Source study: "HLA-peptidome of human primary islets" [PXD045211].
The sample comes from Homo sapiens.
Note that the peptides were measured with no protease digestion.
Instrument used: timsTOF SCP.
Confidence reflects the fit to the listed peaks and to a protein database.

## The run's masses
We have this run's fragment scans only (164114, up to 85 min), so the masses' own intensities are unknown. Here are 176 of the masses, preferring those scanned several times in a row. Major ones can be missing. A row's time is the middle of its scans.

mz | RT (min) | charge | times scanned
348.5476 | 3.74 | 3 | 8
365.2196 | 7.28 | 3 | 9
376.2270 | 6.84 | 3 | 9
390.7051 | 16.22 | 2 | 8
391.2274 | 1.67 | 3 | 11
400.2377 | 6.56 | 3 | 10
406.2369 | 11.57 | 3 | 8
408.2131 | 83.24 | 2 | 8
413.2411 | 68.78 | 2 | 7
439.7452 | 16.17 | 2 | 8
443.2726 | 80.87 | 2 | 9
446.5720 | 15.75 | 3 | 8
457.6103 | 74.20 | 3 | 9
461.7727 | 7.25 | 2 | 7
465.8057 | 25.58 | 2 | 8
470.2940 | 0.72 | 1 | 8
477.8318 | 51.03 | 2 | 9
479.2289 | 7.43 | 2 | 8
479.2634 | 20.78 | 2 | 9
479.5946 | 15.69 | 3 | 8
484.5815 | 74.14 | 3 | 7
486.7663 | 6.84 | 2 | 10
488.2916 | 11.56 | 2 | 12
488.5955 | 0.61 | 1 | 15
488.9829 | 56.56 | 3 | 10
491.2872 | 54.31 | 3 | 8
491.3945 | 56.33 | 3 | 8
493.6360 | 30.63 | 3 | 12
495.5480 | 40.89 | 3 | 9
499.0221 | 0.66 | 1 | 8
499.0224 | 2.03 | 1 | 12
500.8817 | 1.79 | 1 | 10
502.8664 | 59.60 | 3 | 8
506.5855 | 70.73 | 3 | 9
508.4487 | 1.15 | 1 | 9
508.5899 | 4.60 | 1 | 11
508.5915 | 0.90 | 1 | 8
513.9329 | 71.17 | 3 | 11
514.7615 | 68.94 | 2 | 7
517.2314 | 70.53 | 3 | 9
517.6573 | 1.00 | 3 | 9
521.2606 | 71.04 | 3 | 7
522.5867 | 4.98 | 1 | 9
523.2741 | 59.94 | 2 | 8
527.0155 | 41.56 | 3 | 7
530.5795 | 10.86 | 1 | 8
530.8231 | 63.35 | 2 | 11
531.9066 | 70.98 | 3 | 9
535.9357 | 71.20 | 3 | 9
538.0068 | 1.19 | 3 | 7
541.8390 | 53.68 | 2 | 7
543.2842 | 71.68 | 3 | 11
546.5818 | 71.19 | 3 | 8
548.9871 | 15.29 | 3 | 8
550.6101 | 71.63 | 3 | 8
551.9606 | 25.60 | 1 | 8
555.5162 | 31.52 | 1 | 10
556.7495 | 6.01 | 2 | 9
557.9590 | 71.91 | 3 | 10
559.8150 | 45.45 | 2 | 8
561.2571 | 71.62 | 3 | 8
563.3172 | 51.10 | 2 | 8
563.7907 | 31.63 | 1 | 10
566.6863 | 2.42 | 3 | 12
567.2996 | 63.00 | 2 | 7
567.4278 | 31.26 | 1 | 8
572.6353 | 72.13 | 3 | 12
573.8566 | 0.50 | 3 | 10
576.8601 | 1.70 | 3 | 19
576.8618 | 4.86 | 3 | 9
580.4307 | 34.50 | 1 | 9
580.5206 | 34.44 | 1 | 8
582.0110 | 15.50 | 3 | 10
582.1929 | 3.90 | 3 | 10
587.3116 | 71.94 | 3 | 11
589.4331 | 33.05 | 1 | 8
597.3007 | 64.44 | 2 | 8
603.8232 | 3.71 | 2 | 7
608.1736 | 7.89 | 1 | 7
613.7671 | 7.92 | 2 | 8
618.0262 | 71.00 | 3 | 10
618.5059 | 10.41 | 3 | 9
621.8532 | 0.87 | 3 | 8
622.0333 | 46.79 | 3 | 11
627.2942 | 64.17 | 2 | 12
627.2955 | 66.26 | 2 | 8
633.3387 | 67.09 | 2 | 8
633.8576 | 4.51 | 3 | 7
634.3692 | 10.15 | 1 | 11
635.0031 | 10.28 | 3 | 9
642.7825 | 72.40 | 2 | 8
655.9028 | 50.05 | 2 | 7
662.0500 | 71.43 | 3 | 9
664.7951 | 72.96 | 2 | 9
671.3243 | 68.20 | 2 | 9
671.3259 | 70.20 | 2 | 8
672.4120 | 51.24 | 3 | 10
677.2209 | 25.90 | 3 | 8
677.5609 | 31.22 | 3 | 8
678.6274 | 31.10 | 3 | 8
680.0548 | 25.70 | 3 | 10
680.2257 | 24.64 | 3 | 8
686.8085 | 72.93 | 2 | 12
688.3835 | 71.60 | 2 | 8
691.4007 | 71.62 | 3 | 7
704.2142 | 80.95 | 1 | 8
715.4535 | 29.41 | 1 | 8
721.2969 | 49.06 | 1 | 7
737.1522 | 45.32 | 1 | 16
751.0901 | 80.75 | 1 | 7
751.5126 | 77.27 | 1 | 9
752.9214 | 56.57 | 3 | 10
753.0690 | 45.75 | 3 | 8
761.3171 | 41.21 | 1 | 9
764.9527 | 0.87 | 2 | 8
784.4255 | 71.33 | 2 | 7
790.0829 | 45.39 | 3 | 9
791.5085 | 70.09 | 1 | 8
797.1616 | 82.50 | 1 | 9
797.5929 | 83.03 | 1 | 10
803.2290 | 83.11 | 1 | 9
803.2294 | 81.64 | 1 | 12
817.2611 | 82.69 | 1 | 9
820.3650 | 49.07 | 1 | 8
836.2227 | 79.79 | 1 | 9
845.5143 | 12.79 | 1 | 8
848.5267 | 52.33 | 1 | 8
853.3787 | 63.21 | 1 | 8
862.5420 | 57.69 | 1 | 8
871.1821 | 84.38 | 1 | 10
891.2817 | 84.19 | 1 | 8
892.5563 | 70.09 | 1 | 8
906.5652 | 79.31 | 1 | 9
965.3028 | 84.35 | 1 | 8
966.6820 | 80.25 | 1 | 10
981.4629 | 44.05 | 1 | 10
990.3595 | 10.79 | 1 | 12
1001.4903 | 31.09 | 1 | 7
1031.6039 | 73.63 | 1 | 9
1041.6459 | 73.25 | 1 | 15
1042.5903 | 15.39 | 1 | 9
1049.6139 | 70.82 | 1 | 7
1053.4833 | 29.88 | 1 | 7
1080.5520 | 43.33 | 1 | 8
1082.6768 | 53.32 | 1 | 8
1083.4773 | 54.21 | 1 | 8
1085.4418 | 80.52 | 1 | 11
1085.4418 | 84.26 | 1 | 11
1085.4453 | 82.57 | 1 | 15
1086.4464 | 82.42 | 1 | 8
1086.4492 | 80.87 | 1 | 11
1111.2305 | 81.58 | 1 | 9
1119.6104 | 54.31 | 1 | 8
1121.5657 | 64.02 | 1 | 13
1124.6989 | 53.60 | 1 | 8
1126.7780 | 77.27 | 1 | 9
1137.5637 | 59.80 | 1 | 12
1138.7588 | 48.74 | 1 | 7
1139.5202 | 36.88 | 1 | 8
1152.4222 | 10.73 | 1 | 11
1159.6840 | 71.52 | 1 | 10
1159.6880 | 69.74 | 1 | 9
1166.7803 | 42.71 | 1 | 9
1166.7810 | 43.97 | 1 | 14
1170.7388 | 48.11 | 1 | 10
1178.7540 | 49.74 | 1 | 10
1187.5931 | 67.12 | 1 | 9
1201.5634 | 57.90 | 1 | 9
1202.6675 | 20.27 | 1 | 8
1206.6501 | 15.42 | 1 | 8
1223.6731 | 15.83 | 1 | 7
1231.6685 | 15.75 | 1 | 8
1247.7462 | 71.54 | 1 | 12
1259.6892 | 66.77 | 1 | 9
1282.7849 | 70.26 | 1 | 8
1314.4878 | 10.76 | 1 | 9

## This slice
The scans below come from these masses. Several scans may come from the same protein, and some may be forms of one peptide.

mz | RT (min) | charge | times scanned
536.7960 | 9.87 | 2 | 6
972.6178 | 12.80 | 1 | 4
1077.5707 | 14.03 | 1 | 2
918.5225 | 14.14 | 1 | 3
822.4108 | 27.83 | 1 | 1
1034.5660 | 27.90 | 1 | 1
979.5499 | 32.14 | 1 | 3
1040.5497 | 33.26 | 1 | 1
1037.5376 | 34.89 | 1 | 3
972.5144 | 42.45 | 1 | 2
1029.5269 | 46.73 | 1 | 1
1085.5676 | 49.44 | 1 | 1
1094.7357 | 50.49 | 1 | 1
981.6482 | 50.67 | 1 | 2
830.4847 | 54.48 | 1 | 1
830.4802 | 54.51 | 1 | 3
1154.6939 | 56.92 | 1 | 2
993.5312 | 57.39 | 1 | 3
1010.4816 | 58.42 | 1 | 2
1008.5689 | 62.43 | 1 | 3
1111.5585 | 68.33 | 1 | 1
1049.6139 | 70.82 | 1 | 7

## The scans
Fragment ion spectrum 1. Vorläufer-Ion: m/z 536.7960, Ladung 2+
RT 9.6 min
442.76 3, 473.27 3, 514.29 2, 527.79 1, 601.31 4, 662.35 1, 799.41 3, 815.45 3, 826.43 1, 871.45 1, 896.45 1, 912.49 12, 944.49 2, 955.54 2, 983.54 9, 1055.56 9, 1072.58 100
Sequence: KEFKEHIAA - 0.99
Peaks accounted for: 1072.58 p | 912.49 b7 | 983.54 b8 | 815.45 y7 | 799.41 b6 | 955.54 a8 | 944.49 y8 | 527.79 p-H2O 2+ | 662.35 b5

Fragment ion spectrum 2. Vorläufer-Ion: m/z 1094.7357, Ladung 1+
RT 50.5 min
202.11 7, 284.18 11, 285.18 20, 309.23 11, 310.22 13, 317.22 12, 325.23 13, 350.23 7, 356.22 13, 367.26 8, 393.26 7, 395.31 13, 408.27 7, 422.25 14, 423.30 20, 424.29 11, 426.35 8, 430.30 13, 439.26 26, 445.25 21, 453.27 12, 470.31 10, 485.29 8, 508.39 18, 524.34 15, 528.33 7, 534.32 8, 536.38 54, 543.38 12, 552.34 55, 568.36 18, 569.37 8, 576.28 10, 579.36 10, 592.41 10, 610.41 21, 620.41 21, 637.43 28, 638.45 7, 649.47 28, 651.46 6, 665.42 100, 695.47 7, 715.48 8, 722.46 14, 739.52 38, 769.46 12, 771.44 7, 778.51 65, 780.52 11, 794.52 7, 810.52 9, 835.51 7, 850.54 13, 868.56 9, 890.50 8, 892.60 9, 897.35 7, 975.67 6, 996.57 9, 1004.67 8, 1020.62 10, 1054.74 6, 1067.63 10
Sequence: LLEPVLLLGK - 0.99
Peaks accounted for: 665.42 b6 | 778.51 b7 | 552.34 b5 | 536.38 int(PVLLL) | 739.52 y7 | 637.43 a6 | 439.26 int(LEPV) | 423.30 int(PVLL) | 524.34 a5 | 310.22 int(PVL) | 430.30 y4 | 850.54 y8-H2O | 356.22 b3 | 543.38 y5 | 317.22 y3 | 453.27 b4 | 868.56 y8 | 534.32 b5-H2O | 638.45 a6 isotope

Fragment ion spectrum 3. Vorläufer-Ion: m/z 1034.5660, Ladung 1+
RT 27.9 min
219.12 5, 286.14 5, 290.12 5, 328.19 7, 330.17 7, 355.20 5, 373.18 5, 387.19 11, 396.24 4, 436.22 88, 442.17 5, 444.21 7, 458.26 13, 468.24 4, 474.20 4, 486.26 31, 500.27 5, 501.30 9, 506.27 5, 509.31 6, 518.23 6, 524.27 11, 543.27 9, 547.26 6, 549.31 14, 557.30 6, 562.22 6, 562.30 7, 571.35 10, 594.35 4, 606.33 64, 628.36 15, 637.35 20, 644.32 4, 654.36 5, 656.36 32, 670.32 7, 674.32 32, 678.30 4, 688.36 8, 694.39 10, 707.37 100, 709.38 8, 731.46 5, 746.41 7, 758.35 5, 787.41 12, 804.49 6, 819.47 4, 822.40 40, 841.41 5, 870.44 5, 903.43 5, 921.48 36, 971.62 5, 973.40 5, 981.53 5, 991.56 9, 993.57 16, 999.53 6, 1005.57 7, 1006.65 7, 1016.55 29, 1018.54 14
Sequence: IVDTGIGMTK - 0.50; else LVDTGIGMTK - 0.50
Fragments explained for the first candidate: 707.37 y7 | 436.22 y4 | 606.33 y6 | 822.40 y8 | 921.48 y9 | 656.36 b7 | 486.26 b5 | 1016.55 p-H2O | 628.36 a7 | 549.31 y5 | 458.26 a5 | 787.41 b8 | 387.19 int(DTGI) | 328.19 b3 | 373.18 int(VDTG) | 290.12 int(GMT) | 870.44 b9-H2O | 468.24 b5-H2O

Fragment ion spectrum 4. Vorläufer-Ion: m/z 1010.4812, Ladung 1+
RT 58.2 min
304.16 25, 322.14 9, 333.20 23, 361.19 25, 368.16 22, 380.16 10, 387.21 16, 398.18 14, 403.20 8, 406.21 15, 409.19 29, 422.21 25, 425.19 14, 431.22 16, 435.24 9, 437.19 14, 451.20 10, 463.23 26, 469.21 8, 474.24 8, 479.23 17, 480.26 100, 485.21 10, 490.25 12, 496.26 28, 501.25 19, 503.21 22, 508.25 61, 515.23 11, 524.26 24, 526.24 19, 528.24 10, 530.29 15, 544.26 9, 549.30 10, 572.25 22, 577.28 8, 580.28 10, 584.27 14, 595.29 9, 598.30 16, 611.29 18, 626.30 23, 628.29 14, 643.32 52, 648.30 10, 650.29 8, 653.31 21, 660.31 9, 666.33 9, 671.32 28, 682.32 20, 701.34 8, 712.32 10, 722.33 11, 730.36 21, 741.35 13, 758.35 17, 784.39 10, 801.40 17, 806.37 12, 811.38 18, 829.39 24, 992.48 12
Sequence: FGVGFYSAY - 0.99
Peaks accounted for: 480.26 a5 | 508.25 b5 | 643.32 a6 | 671.32 b6 | 361.19 b4 | 304.16 b3 | 829.39 b8 | 333.20 a4 | 368.16 int(GFY) | 503.21 y4 | 730.36 a7 | 653.31 b6-H2O | 811.38 b8-H2O | 758.35 b7 | 801.40 a8 | 398.18 int(FYS) | 992.48 p-H2O | 490.25 b5-H2O | 806.37 y7 | 380.16 int(FYS-H2O) | 485.21 y4-H2O | 322.14 y3-H2O | 469.21 int(FYSA) | 650.29 y5

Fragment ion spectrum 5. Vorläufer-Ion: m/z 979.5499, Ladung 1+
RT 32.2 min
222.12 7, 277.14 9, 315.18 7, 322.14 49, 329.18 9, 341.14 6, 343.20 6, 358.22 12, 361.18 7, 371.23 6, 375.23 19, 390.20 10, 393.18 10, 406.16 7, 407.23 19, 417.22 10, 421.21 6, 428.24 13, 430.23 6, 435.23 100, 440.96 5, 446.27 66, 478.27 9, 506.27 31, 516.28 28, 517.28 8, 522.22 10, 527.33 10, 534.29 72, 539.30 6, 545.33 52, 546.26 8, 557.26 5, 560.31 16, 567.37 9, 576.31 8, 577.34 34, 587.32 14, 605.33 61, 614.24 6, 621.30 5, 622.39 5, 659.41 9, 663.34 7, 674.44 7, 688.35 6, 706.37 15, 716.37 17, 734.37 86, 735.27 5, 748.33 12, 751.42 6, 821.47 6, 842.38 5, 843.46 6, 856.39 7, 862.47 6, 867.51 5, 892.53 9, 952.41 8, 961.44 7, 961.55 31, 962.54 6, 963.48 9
Sequence: SAYLVAEKV - 0.99
Peaks accounted for: 435.23 b4 | 734.37 b7 | 534.29 b5 | 446.27 y4 | 605.33 b6 | 545.33 y5 | 322.14 b3 | 577.34 a6 | 961.55 p-H2O | 516.28 b5-H2O | 407.23 a4 | 375.23 y3 | 716.37 b7-H2O | 706.37 a7 | 587.32 b6-H2O | 428.24 y4-H2O | 417.22 b4-H2O | 527.33 y5-H2O | 892.53 y8 | 329.18 int(AEK) | 517.28 b5-H2O isotope | 821.47 y7 | 862.47 b8 | 962.54 p-NH3

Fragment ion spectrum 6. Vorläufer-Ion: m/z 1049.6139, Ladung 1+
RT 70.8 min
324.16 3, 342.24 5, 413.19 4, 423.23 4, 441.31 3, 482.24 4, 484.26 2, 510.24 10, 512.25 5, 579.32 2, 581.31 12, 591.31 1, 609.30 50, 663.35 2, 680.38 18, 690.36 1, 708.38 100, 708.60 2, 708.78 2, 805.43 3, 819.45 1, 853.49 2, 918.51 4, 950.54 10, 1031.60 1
Sequence: VPPEWVPII - 0.99
Peaks accounted for: 708.38 b6 | 609.30 b5 | 680.38 a6 | 581.31 a5 | 510.24 int(PPEW) | 950.54 y8 | 342.24 y3 | 512.25 int(PEWV) | 918.51 b8 | 413.19 int(PEW) | 423.23 b4 | 324.16 int(PPE) | 805.43 b7 | 441.31 y4 | 853.49 y7 | 690.36 b6-H2O | 1031.60 p-H2O

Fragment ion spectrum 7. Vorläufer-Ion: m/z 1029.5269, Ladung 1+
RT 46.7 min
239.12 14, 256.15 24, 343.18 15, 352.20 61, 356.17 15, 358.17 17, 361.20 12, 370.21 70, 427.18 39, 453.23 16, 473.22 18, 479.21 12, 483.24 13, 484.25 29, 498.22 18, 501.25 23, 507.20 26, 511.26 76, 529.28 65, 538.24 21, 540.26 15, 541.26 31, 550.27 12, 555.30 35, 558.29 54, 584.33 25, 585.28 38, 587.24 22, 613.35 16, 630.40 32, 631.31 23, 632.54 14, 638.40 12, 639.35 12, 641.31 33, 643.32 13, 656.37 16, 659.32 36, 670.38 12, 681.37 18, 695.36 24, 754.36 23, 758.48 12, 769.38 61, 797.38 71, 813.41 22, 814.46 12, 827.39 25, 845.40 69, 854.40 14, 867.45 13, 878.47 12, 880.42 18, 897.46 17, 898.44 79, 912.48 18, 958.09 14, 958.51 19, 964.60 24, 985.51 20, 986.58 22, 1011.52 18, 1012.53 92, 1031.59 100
Sequence: ALWTGMHTI - 0.99
Peaks accounted for: 1012.53 p-NH3 | 898.44 b8 | 511.26 b5-H2O | 797.38 b7 | 370.21 y3 | 845.40 y7 | 529.28 b5 | 769.38 a7 | 352.20 y3-H2O | 558.29 y5 | 427.18 int(TGMH) | 659.32 y6 | 641.31 y6-H2O | 827.39 y7-H2O | 501.25 y4 | 958.51 y8 | 880.42 b8-H2O | 1011.52 p-H2O | 540.26 y5-H2O | 239.12 int(HT) | 483.24 y4-H2O

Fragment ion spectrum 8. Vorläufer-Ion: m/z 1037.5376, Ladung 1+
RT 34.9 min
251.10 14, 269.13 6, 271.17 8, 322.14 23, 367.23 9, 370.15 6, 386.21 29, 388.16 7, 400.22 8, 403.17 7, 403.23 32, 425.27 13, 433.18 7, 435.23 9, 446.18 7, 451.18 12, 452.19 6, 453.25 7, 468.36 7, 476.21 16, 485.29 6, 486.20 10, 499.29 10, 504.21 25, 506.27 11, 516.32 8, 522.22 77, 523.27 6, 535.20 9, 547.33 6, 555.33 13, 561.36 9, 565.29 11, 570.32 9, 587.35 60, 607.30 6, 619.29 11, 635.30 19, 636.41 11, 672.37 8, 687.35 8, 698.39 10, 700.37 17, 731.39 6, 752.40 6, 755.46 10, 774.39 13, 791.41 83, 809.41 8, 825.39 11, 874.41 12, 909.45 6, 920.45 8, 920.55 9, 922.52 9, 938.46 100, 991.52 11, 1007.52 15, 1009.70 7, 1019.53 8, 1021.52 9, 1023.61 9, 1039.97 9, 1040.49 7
Sequence: SYAEALREV - 0.99
Peaks accounted for: 791.41 b7 | 522.22 b5 | 587.35 y5 | 403.23 y3 | 504.21 b5-H2O | 322.14 b3 | 635.30 b6 | 251.10 b2 | 774.39 b7-NH3 | 451.18 b4 | 499.29 y4-NH3 | 698.39 y6-H2O | 570.32 y5-NH3 | 920.45 b8 | 1019.53 p-H2O | 516.32 y4 | 433.18 b4-H2O | 607.30 a6

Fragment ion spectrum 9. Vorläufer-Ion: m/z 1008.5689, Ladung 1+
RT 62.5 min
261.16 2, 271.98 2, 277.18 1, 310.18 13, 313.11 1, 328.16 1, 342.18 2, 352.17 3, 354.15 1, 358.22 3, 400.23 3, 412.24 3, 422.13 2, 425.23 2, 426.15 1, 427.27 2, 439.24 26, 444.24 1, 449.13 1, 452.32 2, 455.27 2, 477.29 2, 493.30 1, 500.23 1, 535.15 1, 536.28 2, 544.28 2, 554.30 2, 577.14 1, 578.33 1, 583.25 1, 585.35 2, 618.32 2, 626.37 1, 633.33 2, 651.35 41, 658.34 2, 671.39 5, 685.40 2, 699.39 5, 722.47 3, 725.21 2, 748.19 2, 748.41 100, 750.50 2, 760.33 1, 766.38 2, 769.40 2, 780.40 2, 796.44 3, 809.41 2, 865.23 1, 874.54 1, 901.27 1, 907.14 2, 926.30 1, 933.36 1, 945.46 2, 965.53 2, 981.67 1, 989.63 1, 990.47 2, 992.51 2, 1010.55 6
Sequence: FLPPPFPPP - 0.98
Peaks accounted for: 748.41 y7 | 651.35 y6 | 439.24 y4-H2O | 310.18 y3 | 699.39 b6 | 671.39 a6 | 796.44 b7 | 358.22 b3 | 554.30 y5 | 342.18 int(PPF) | 633.33 int(PPPFPP) | 455.27 b4 | 427.27 a4 | 536.28 int(PPPFP) | 261.16 b2

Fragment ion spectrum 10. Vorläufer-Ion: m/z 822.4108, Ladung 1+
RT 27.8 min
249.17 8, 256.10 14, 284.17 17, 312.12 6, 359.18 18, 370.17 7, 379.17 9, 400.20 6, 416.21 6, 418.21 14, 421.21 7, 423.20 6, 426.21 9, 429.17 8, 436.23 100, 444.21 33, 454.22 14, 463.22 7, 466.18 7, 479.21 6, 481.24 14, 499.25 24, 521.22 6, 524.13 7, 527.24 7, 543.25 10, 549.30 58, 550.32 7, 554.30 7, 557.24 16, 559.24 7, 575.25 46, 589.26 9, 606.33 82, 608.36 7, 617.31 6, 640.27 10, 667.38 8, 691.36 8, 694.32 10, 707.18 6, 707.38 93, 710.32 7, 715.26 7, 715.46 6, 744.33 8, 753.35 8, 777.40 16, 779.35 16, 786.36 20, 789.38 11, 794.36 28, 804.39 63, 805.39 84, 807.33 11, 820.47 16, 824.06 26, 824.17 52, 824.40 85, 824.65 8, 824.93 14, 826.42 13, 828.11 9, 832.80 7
Sequence: DTGIGMTK - 0.99
Peaks accounted for: 436.23 y4 | 707.38 y7 | 805.39 p-NH3 | 606.33 y6 | 804.39 p-H2O | 549.30 y5 | 575.25 b6 | 444.21 b5 | 557.24 b6-H2O | 418.21 y4-H2O | 426.21 b5-H2O | 416.21 a5

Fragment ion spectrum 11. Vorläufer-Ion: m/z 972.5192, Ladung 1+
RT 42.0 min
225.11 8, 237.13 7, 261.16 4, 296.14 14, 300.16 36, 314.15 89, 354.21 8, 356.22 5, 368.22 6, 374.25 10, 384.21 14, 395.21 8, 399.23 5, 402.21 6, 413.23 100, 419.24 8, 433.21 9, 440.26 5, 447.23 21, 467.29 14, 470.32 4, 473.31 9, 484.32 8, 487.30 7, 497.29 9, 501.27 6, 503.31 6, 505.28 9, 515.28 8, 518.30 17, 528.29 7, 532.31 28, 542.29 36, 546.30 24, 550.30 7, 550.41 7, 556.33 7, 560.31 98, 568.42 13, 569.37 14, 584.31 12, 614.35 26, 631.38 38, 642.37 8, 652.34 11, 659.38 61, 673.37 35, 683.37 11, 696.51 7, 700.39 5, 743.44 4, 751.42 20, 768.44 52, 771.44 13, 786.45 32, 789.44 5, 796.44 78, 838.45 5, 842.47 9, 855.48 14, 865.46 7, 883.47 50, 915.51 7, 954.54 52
Sequence: GELLFVHSA - 0.85; else GELFLVHSA - 0.10
Fragments explained for the first candidate: 413.23 y4 | 560.31 b5 | 314.15 y3 | 796.44 b7 | 659.38 b6 | 768.44 y7-H2O | 883.47 b8 | 631.38 a6 | 300.16 b3 | 673.37 y6 | 786.45 y7 | 532.31 a5 | 855.48 a8 | 384.21 int(FVH) | 296.14 y3-H2O | 374.25 int(LLF) | 473.31 int(LLFV) | 497.29 int(LFVH) | 395.21 y4-H2O | 915.51 y8 | 237.13 int(VH) | 865.46 b8-H2O | 356.22 int(ELL) | 261.16 int(LF)

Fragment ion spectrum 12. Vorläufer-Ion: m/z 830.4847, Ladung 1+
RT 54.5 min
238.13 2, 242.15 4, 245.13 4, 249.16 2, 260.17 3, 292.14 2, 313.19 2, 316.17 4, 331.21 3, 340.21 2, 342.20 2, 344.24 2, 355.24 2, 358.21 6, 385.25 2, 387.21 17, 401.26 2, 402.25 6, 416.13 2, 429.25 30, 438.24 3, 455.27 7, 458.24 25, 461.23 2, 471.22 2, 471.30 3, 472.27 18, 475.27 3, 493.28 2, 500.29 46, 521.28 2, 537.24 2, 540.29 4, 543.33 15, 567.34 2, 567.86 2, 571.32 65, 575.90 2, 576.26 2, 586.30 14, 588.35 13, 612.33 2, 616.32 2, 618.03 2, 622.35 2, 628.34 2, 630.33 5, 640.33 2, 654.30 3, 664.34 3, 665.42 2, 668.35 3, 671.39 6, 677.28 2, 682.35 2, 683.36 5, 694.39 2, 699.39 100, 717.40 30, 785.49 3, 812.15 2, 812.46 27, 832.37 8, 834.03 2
Sequence: LPFAAAQI - 0.50; else LPFAAAGAL - 0.40
Fragments explained for the first candidate: 699.39 b7 | 571.32 b6 | 500.29 b5 | 429.25 b4 | 717.40 y7 | 812.46 p-H2O | 458.24 int(PFAAA) | 387.21 int(PFAA) | 543.33 a6 | 586.30 int(PFAAAQ) | 358.21 b3 | 671.39 a7 | 402.25 y4 | 245.13 int(PF) | 242.15 y2-H2O | 316.17 int(PFA) | 260.17 y2 | 331.21 y3 | 313.19 y3-H2O | 401.26 a4 | 682.35 b7-NH3

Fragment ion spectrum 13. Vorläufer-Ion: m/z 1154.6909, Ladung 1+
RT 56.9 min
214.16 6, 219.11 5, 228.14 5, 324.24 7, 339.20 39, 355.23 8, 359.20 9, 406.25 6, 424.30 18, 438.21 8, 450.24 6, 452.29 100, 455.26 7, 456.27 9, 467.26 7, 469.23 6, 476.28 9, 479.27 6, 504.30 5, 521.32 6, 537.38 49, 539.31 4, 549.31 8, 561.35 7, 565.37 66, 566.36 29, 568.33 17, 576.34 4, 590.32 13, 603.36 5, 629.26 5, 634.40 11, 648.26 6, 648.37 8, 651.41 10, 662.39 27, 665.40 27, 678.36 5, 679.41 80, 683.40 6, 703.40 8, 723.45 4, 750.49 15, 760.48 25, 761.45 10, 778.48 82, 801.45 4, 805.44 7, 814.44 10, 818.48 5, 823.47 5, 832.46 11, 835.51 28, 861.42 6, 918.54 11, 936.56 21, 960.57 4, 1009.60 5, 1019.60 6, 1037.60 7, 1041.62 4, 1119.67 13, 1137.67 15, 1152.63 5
Sequence: IPIQINVGTTV - 0.99
Peaks accounted for: 452.29 b4 | 778.48 b7 | 679.41 b6 | 565.37 b5 | 537.38 a5 | 339.20 int(PIQ) | 835.51 b8 | 662.39 b6-NH3 | 665.40 int(PIQINV) | 760.48 b7-H2O | 936.56 b9 | 424.30 a4 | 750.49 a7 | 1137.67 p-NH3 | 590.32 y6 | 918.54 b9-H2O | 651.41 a6 | 814.44 y8-NH3 | 761.45 b7-NH3 | 359.20 y4-H2O | 476.28 y5 | 355.23 int(IQI) | 703.40 y7 | 1037.60 b10 | 455.26 int(QINV) | 1019.60 b10-H2O | 1009.60 a10 | 228.14 int(IN) | 818.48 b8-NH3 | 1041.62 y10

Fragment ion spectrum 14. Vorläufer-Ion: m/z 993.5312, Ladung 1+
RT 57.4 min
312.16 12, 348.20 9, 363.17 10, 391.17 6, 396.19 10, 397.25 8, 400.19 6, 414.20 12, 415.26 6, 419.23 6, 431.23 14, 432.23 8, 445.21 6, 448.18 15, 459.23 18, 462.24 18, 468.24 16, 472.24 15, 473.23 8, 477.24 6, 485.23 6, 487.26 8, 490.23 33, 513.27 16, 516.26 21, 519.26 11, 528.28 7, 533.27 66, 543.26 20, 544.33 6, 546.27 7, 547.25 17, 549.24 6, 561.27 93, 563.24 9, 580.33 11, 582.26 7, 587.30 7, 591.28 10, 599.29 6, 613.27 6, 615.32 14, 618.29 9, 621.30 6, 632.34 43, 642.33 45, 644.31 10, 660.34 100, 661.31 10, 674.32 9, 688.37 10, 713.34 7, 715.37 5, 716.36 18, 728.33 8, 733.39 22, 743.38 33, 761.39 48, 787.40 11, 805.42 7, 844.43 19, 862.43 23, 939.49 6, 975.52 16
Sequence: GLGGEFVTTI - 0.99
Peaks accounted for: 660.34 b7 | 561.27 b6 | 533.27 a6 | 761.39 b8 | 642.33 b7-H2O | 632.34 a7 | 743.38 b8-H2O | 862.43 b9 | 733.39 a8 | 543.26 b6-H2O | 844.43 b9-H2O | 975.52 p-H2O | 414.20 b5 | 580.33 y5 | 396.19 b5-H2O | 348.20 int(FVT) | 477.24 int(EFVT) | 415.26 y4-H2O

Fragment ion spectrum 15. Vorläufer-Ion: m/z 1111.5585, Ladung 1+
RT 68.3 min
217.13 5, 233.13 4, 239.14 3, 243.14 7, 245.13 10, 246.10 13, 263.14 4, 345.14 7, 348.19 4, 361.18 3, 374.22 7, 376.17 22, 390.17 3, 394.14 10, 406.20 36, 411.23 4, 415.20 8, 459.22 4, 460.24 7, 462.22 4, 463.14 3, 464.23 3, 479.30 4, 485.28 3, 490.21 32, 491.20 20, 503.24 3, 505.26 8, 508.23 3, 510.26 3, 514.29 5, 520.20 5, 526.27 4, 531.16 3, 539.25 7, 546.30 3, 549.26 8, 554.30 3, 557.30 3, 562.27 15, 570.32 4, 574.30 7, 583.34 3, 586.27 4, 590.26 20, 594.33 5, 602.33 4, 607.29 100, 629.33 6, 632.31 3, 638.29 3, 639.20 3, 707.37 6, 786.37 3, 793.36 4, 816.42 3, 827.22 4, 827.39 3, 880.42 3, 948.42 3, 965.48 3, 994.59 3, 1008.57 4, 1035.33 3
Sequence: IEYVPFMNV - 0.99
Peaks accounted for: 607.29 y5 | 406.20 b3 | 490.21 int(PFMN) | 376.17 int(PFM) | 590.26 y5-NH3 | 505.26 b4 | 243.14 b2 | 602.33 b5 | 880.42 b7

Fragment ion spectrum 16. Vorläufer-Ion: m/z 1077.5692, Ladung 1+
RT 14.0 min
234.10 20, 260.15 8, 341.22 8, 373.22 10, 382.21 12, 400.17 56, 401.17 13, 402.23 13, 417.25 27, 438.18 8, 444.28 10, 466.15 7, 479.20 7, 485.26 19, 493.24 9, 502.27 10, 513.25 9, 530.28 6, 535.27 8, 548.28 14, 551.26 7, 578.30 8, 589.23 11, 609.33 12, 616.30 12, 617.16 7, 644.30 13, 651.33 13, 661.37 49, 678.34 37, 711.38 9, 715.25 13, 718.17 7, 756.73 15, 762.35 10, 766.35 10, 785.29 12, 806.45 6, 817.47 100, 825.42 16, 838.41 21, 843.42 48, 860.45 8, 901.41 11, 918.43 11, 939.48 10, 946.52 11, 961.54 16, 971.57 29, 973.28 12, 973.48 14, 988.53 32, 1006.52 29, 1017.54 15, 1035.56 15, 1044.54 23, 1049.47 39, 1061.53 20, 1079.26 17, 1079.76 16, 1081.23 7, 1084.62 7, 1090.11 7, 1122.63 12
Sequence: MERIMKAQA - 0.99
Peaks accounted for: 817.47 y7 | 661.37 y6 | 843.42 b7-NH3 | 988.53 b8 | 417.25 y4 | 548.28 y5 | 644.30 b5-NH3 | 946.52 y8 | 373.22 int(IMK) | 502.27 a4 | 513.25 b4-NH3 | 860.45 b7 | 530.28 b4

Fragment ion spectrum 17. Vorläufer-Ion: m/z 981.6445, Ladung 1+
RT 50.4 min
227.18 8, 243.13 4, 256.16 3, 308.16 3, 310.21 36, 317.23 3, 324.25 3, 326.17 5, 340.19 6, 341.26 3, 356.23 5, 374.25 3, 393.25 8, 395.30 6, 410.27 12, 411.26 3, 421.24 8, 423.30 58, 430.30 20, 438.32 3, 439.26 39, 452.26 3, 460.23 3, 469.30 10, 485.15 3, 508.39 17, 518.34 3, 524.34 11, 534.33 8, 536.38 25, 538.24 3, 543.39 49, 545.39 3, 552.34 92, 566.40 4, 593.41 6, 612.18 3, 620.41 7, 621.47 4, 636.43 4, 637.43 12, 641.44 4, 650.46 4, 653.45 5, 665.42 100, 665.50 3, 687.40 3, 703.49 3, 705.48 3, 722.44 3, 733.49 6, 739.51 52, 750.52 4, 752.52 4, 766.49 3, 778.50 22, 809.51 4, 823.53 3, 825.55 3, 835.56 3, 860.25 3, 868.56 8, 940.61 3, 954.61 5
Compared with scan 2, the neutral mass is about 113.09 Da lighter. Shared peaks include that scan's y3, y4, y5, y7 and y8. Moved by the same mass: that scan's b3 to 243.13 (b2 here), b4 to 340.19 (b3 here), b5 to 439.26 (b4 here), b6 to 552.34 (b5 here), b7 to 665.42 (b6 here).
Sequence: LEPVLLLGK - 0.99
Peaks accounted for: 665.42 b6 | 552.34 b5 | 423.30 int(PVLL) | 739.51 y7 | 543.39 y5 | 439.26 b4 | 310.21 int(PVL) | 536.38 int(PVLLL) | 778.50 b7 | 430.30 y4 | 637.43 a6 | 524.34 a5 | 534.33 b5-H2O | 227.18 int(LL) | 421.24 b4-H2O | 868.56 y8 | 340.19 b3 | 593.41 int(PVLLLG) | 326.17 int(EPV) | 750.52 a7 | 243.13 b2 | 317.23 y3 | 411.26 a4 | 835.56 b8 | 308.16 int(EPV-H2O)

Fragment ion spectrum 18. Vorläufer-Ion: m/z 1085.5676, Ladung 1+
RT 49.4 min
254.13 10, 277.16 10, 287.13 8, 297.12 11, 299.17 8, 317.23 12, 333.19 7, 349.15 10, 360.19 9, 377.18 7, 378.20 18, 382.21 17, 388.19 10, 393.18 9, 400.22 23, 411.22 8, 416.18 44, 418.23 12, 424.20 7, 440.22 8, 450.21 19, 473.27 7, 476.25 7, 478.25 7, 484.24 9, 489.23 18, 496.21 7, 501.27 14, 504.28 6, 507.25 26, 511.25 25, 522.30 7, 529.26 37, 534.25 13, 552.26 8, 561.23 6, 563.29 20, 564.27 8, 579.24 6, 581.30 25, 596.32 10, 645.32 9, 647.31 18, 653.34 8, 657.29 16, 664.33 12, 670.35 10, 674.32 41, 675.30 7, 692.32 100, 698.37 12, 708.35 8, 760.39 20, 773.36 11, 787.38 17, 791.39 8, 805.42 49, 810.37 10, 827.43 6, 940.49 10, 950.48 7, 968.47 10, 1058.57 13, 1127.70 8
Sequence: YITEGQIYV - 0.99
Peaks accounted for: 692.32 b6 | 805.42 b7 | 416.18 int(TEGQ) | 674.32 b6-H2O | 507.25 b4 | 378.20 b3 | 489.23 b4-H2O | 787.38 b7-H2O | 664.33 a6 | 968.47 b8 | 940.49 a8 | 277.16 b2 | 708.35 y6 | 791.39 y7-H2O | 299.17 int(GQI) | 564.27 b5 | 522.30 y4 | 675.30 b6-NH3 | 950.48 b8-H2O | 504.28 y4-H2O

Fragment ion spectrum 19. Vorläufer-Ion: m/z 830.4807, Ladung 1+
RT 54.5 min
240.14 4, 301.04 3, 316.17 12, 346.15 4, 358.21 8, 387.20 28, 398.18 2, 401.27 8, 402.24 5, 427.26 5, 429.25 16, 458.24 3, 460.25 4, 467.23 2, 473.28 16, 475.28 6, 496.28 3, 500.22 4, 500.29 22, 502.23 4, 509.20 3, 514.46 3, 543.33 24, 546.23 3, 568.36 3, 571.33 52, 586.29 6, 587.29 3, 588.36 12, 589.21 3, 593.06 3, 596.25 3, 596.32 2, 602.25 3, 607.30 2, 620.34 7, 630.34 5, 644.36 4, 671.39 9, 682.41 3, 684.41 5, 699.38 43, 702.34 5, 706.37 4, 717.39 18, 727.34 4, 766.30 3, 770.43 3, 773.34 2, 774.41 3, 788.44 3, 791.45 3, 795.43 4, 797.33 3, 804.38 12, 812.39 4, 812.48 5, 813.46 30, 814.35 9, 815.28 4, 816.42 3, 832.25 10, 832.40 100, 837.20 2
Sequence: LPFAAAQI - 0.55; else LPFAAAGAL - 0.35
Fragments explained for the first candidate: 571.33 b6 | 699.38 b7 | 813.46 p-NH3 | 387.20 int(PFAA) | 543.33 a6 | 500.29 b5 | 717.39 y7 | 473.28 y5 | 429.25 b4 | 316.17 int(PFA) | 671.39 a7 | 358.21 b3 | 620.34 y6 | 586.29 int(PFAAAQ) | 402.24 y4 | 812.48 p-H2O | 458.24 int(PFAAA)

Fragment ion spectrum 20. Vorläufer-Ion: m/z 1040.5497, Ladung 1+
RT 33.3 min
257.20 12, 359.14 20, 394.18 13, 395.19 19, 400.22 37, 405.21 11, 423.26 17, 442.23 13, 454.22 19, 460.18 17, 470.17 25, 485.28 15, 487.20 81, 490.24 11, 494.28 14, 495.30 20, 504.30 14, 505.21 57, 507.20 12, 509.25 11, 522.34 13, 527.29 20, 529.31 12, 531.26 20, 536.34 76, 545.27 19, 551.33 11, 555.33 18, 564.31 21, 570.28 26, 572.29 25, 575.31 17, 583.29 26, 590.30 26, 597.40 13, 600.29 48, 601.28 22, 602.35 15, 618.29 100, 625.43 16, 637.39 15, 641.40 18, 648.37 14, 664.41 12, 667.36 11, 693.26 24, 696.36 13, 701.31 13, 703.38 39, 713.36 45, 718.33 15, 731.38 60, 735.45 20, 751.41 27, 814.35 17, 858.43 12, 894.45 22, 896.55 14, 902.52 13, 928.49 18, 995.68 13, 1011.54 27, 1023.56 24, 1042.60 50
Sequence: SMSAQLLYK - 0.99
Peaks accounted for: 618.29 b6 | 487.20 b5-H2O | 536.34 y4 | 731.38 b7 | 505.21 b5 | 600.29 b6-H2O | 713.36 b7-H2O | 703.38 a7 | 400.22 int(SAQL) | 590.30 a6 | 601.28 b6-NH3 | 894.45 b8 | 735.45 y6 | 359.14 b4-H2O | 423.26 y3 | 664.41 y5

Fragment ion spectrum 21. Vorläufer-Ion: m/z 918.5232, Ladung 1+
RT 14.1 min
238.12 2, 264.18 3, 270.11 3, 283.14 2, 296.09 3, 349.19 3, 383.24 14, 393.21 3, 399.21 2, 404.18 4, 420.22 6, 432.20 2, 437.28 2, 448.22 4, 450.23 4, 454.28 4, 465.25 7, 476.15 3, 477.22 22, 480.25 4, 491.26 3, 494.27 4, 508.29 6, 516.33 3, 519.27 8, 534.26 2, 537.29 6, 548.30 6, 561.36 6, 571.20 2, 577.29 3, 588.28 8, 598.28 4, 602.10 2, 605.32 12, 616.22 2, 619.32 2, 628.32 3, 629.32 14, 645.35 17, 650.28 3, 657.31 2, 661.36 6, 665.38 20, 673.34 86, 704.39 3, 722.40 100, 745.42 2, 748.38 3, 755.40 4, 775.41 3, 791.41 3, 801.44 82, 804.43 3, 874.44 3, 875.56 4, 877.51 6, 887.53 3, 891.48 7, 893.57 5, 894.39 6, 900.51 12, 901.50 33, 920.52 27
Sequence: PVGPNAHKV - 0.99
Peaks accounted for: 722.40 y7 | 673.34 b7 | 801.44 b8 | 665.38 y6 | 645.35 a7 | 383.24 y3 | 900.51 p-H2O | 548.30 int(PNAHK) | 448.22 b5-NH3 | 454.28 y4 | 804.43 y8-NH3 | 283.14 int(PNA)

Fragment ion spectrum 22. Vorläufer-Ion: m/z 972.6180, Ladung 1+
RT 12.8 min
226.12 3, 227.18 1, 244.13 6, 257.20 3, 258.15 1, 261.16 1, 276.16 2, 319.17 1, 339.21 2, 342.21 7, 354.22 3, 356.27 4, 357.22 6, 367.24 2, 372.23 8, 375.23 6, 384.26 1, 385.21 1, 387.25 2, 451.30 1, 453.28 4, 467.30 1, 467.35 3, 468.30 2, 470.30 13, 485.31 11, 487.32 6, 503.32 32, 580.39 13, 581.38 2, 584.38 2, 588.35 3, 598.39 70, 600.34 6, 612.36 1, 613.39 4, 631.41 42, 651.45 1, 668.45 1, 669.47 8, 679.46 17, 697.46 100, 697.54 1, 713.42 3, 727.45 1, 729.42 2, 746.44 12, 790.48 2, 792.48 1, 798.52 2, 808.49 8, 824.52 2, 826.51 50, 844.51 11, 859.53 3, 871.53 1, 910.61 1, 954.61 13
Sequence: ILDKKVEK - 0.99
Peaks accounted for: 697.46 b6 | 598.39 b5 | 826.51 b7 | 631.41 y5 | 503.32 y4 | 679.46 b6-H2O | 470.30 b4 | 954.61 p-H2O | 580.39 b5-H2O | 746.44 y6 | 485.31 y4-H2O | 372.23 int(DKK) | 808.49 b7-H2O | 669.47 a6 | 342.21 b3 | 244.13 int(DK) | 357.22 y3-H2O | 375.23 y3 | 356.27 int(KKV) | 859.53 y7 | 581.38 b5-H2O isotope | 276.16 y2 | 798.52 a7 | 729.42 y6-NH3 | 227.18 b2 | 258.15 y2-H2O

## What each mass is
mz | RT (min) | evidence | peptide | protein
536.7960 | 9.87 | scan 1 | KEFKEHIAA | BAG6
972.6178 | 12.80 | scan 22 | ILDKKVEK | HSP90AB1 (or a close relative)
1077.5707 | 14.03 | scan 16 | MERIMKAQA | HSP90AB1 (or a close relative)
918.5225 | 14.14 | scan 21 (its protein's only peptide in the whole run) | PVGPNAHKV | SF3B2 (rests on one peptide)
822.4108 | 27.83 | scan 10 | DTGIGMTK | HSP90AB1 (or a close relative)
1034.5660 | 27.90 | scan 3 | IVDTGIGMTK (I or L uncertain) | HSP90AB1 (or a close relative)
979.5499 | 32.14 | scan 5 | SAYLVAEKV | HSP90AB1 (or a close relative)
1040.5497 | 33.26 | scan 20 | SMSAQLLYK | ANKFY1
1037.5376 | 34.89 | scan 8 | SYAEALREV | ATP6V1B2 (or a close relative)
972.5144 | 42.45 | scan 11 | GELLFVHSA | CAPN2
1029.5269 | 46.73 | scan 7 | ALWTGMHTI | ANKFY1
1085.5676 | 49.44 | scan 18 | YITEGQIYV | ATP6V1B2
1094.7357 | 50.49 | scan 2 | LLEPVLLLGK | RPS16
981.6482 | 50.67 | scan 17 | LEPVLLLGK | RPS16
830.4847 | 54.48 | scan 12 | LPFAAAQI (uncertain) | -
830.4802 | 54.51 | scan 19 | LPFAAAQI (uncertain) | -
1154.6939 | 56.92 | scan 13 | IPIQINVGTTV | BAG6
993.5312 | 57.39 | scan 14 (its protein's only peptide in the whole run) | GLGGEFVTTI | SMARCB1 (rests on one peptide)
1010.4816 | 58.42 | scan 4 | FGVGFYSAY | HSP90AB1 (or a close relative)
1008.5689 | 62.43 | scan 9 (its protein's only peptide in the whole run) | FLPPPFPPP | EWSR1 (rests on one peptide)
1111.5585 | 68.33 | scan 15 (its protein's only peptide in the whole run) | IEYVPFMNV | CAPN7 (rests on one peptide)
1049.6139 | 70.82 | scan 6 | VPPEWVPII | BAG6

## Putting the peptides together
- Scans 1, 6 and 13: 3 peptides of Large proline-rich protein BAG6 (BAG6, P46379). These scans cover residues 40-48, 375-385 and 1014-1022 of its 1132 residues.
- Scans 2 and 17: 2 peptides of Small ribosomal subunit protein uS9 (RPS16, P62249). These scans cover residues 51-60 of its 146 residues.
- Scans 3, 4, 5, 10, 16 and 22: 6 peptides of Heat shock protein HSP 90-beta (HSP90AB1, P08238). These scans cover residues 86-95, 129-143, 570-577 and 602-610 of its 724 residues. Each could also come from a close relative.
- Scans 7 and 20: 2 peptides of Rabankyrin-5 (ANKFY1, Q9P2R3). These scans cover residues 204-212 and 596-604 of its 1169 residues.
- Scans 8 and 18: 2 peptides of V-type proton ATPase subunit B, brain isoform (ATP6V1B2, P21281). These scans cover residues 302-310 and 371-379 of its 511 residues. 1 of the peptides could also come from a close relative.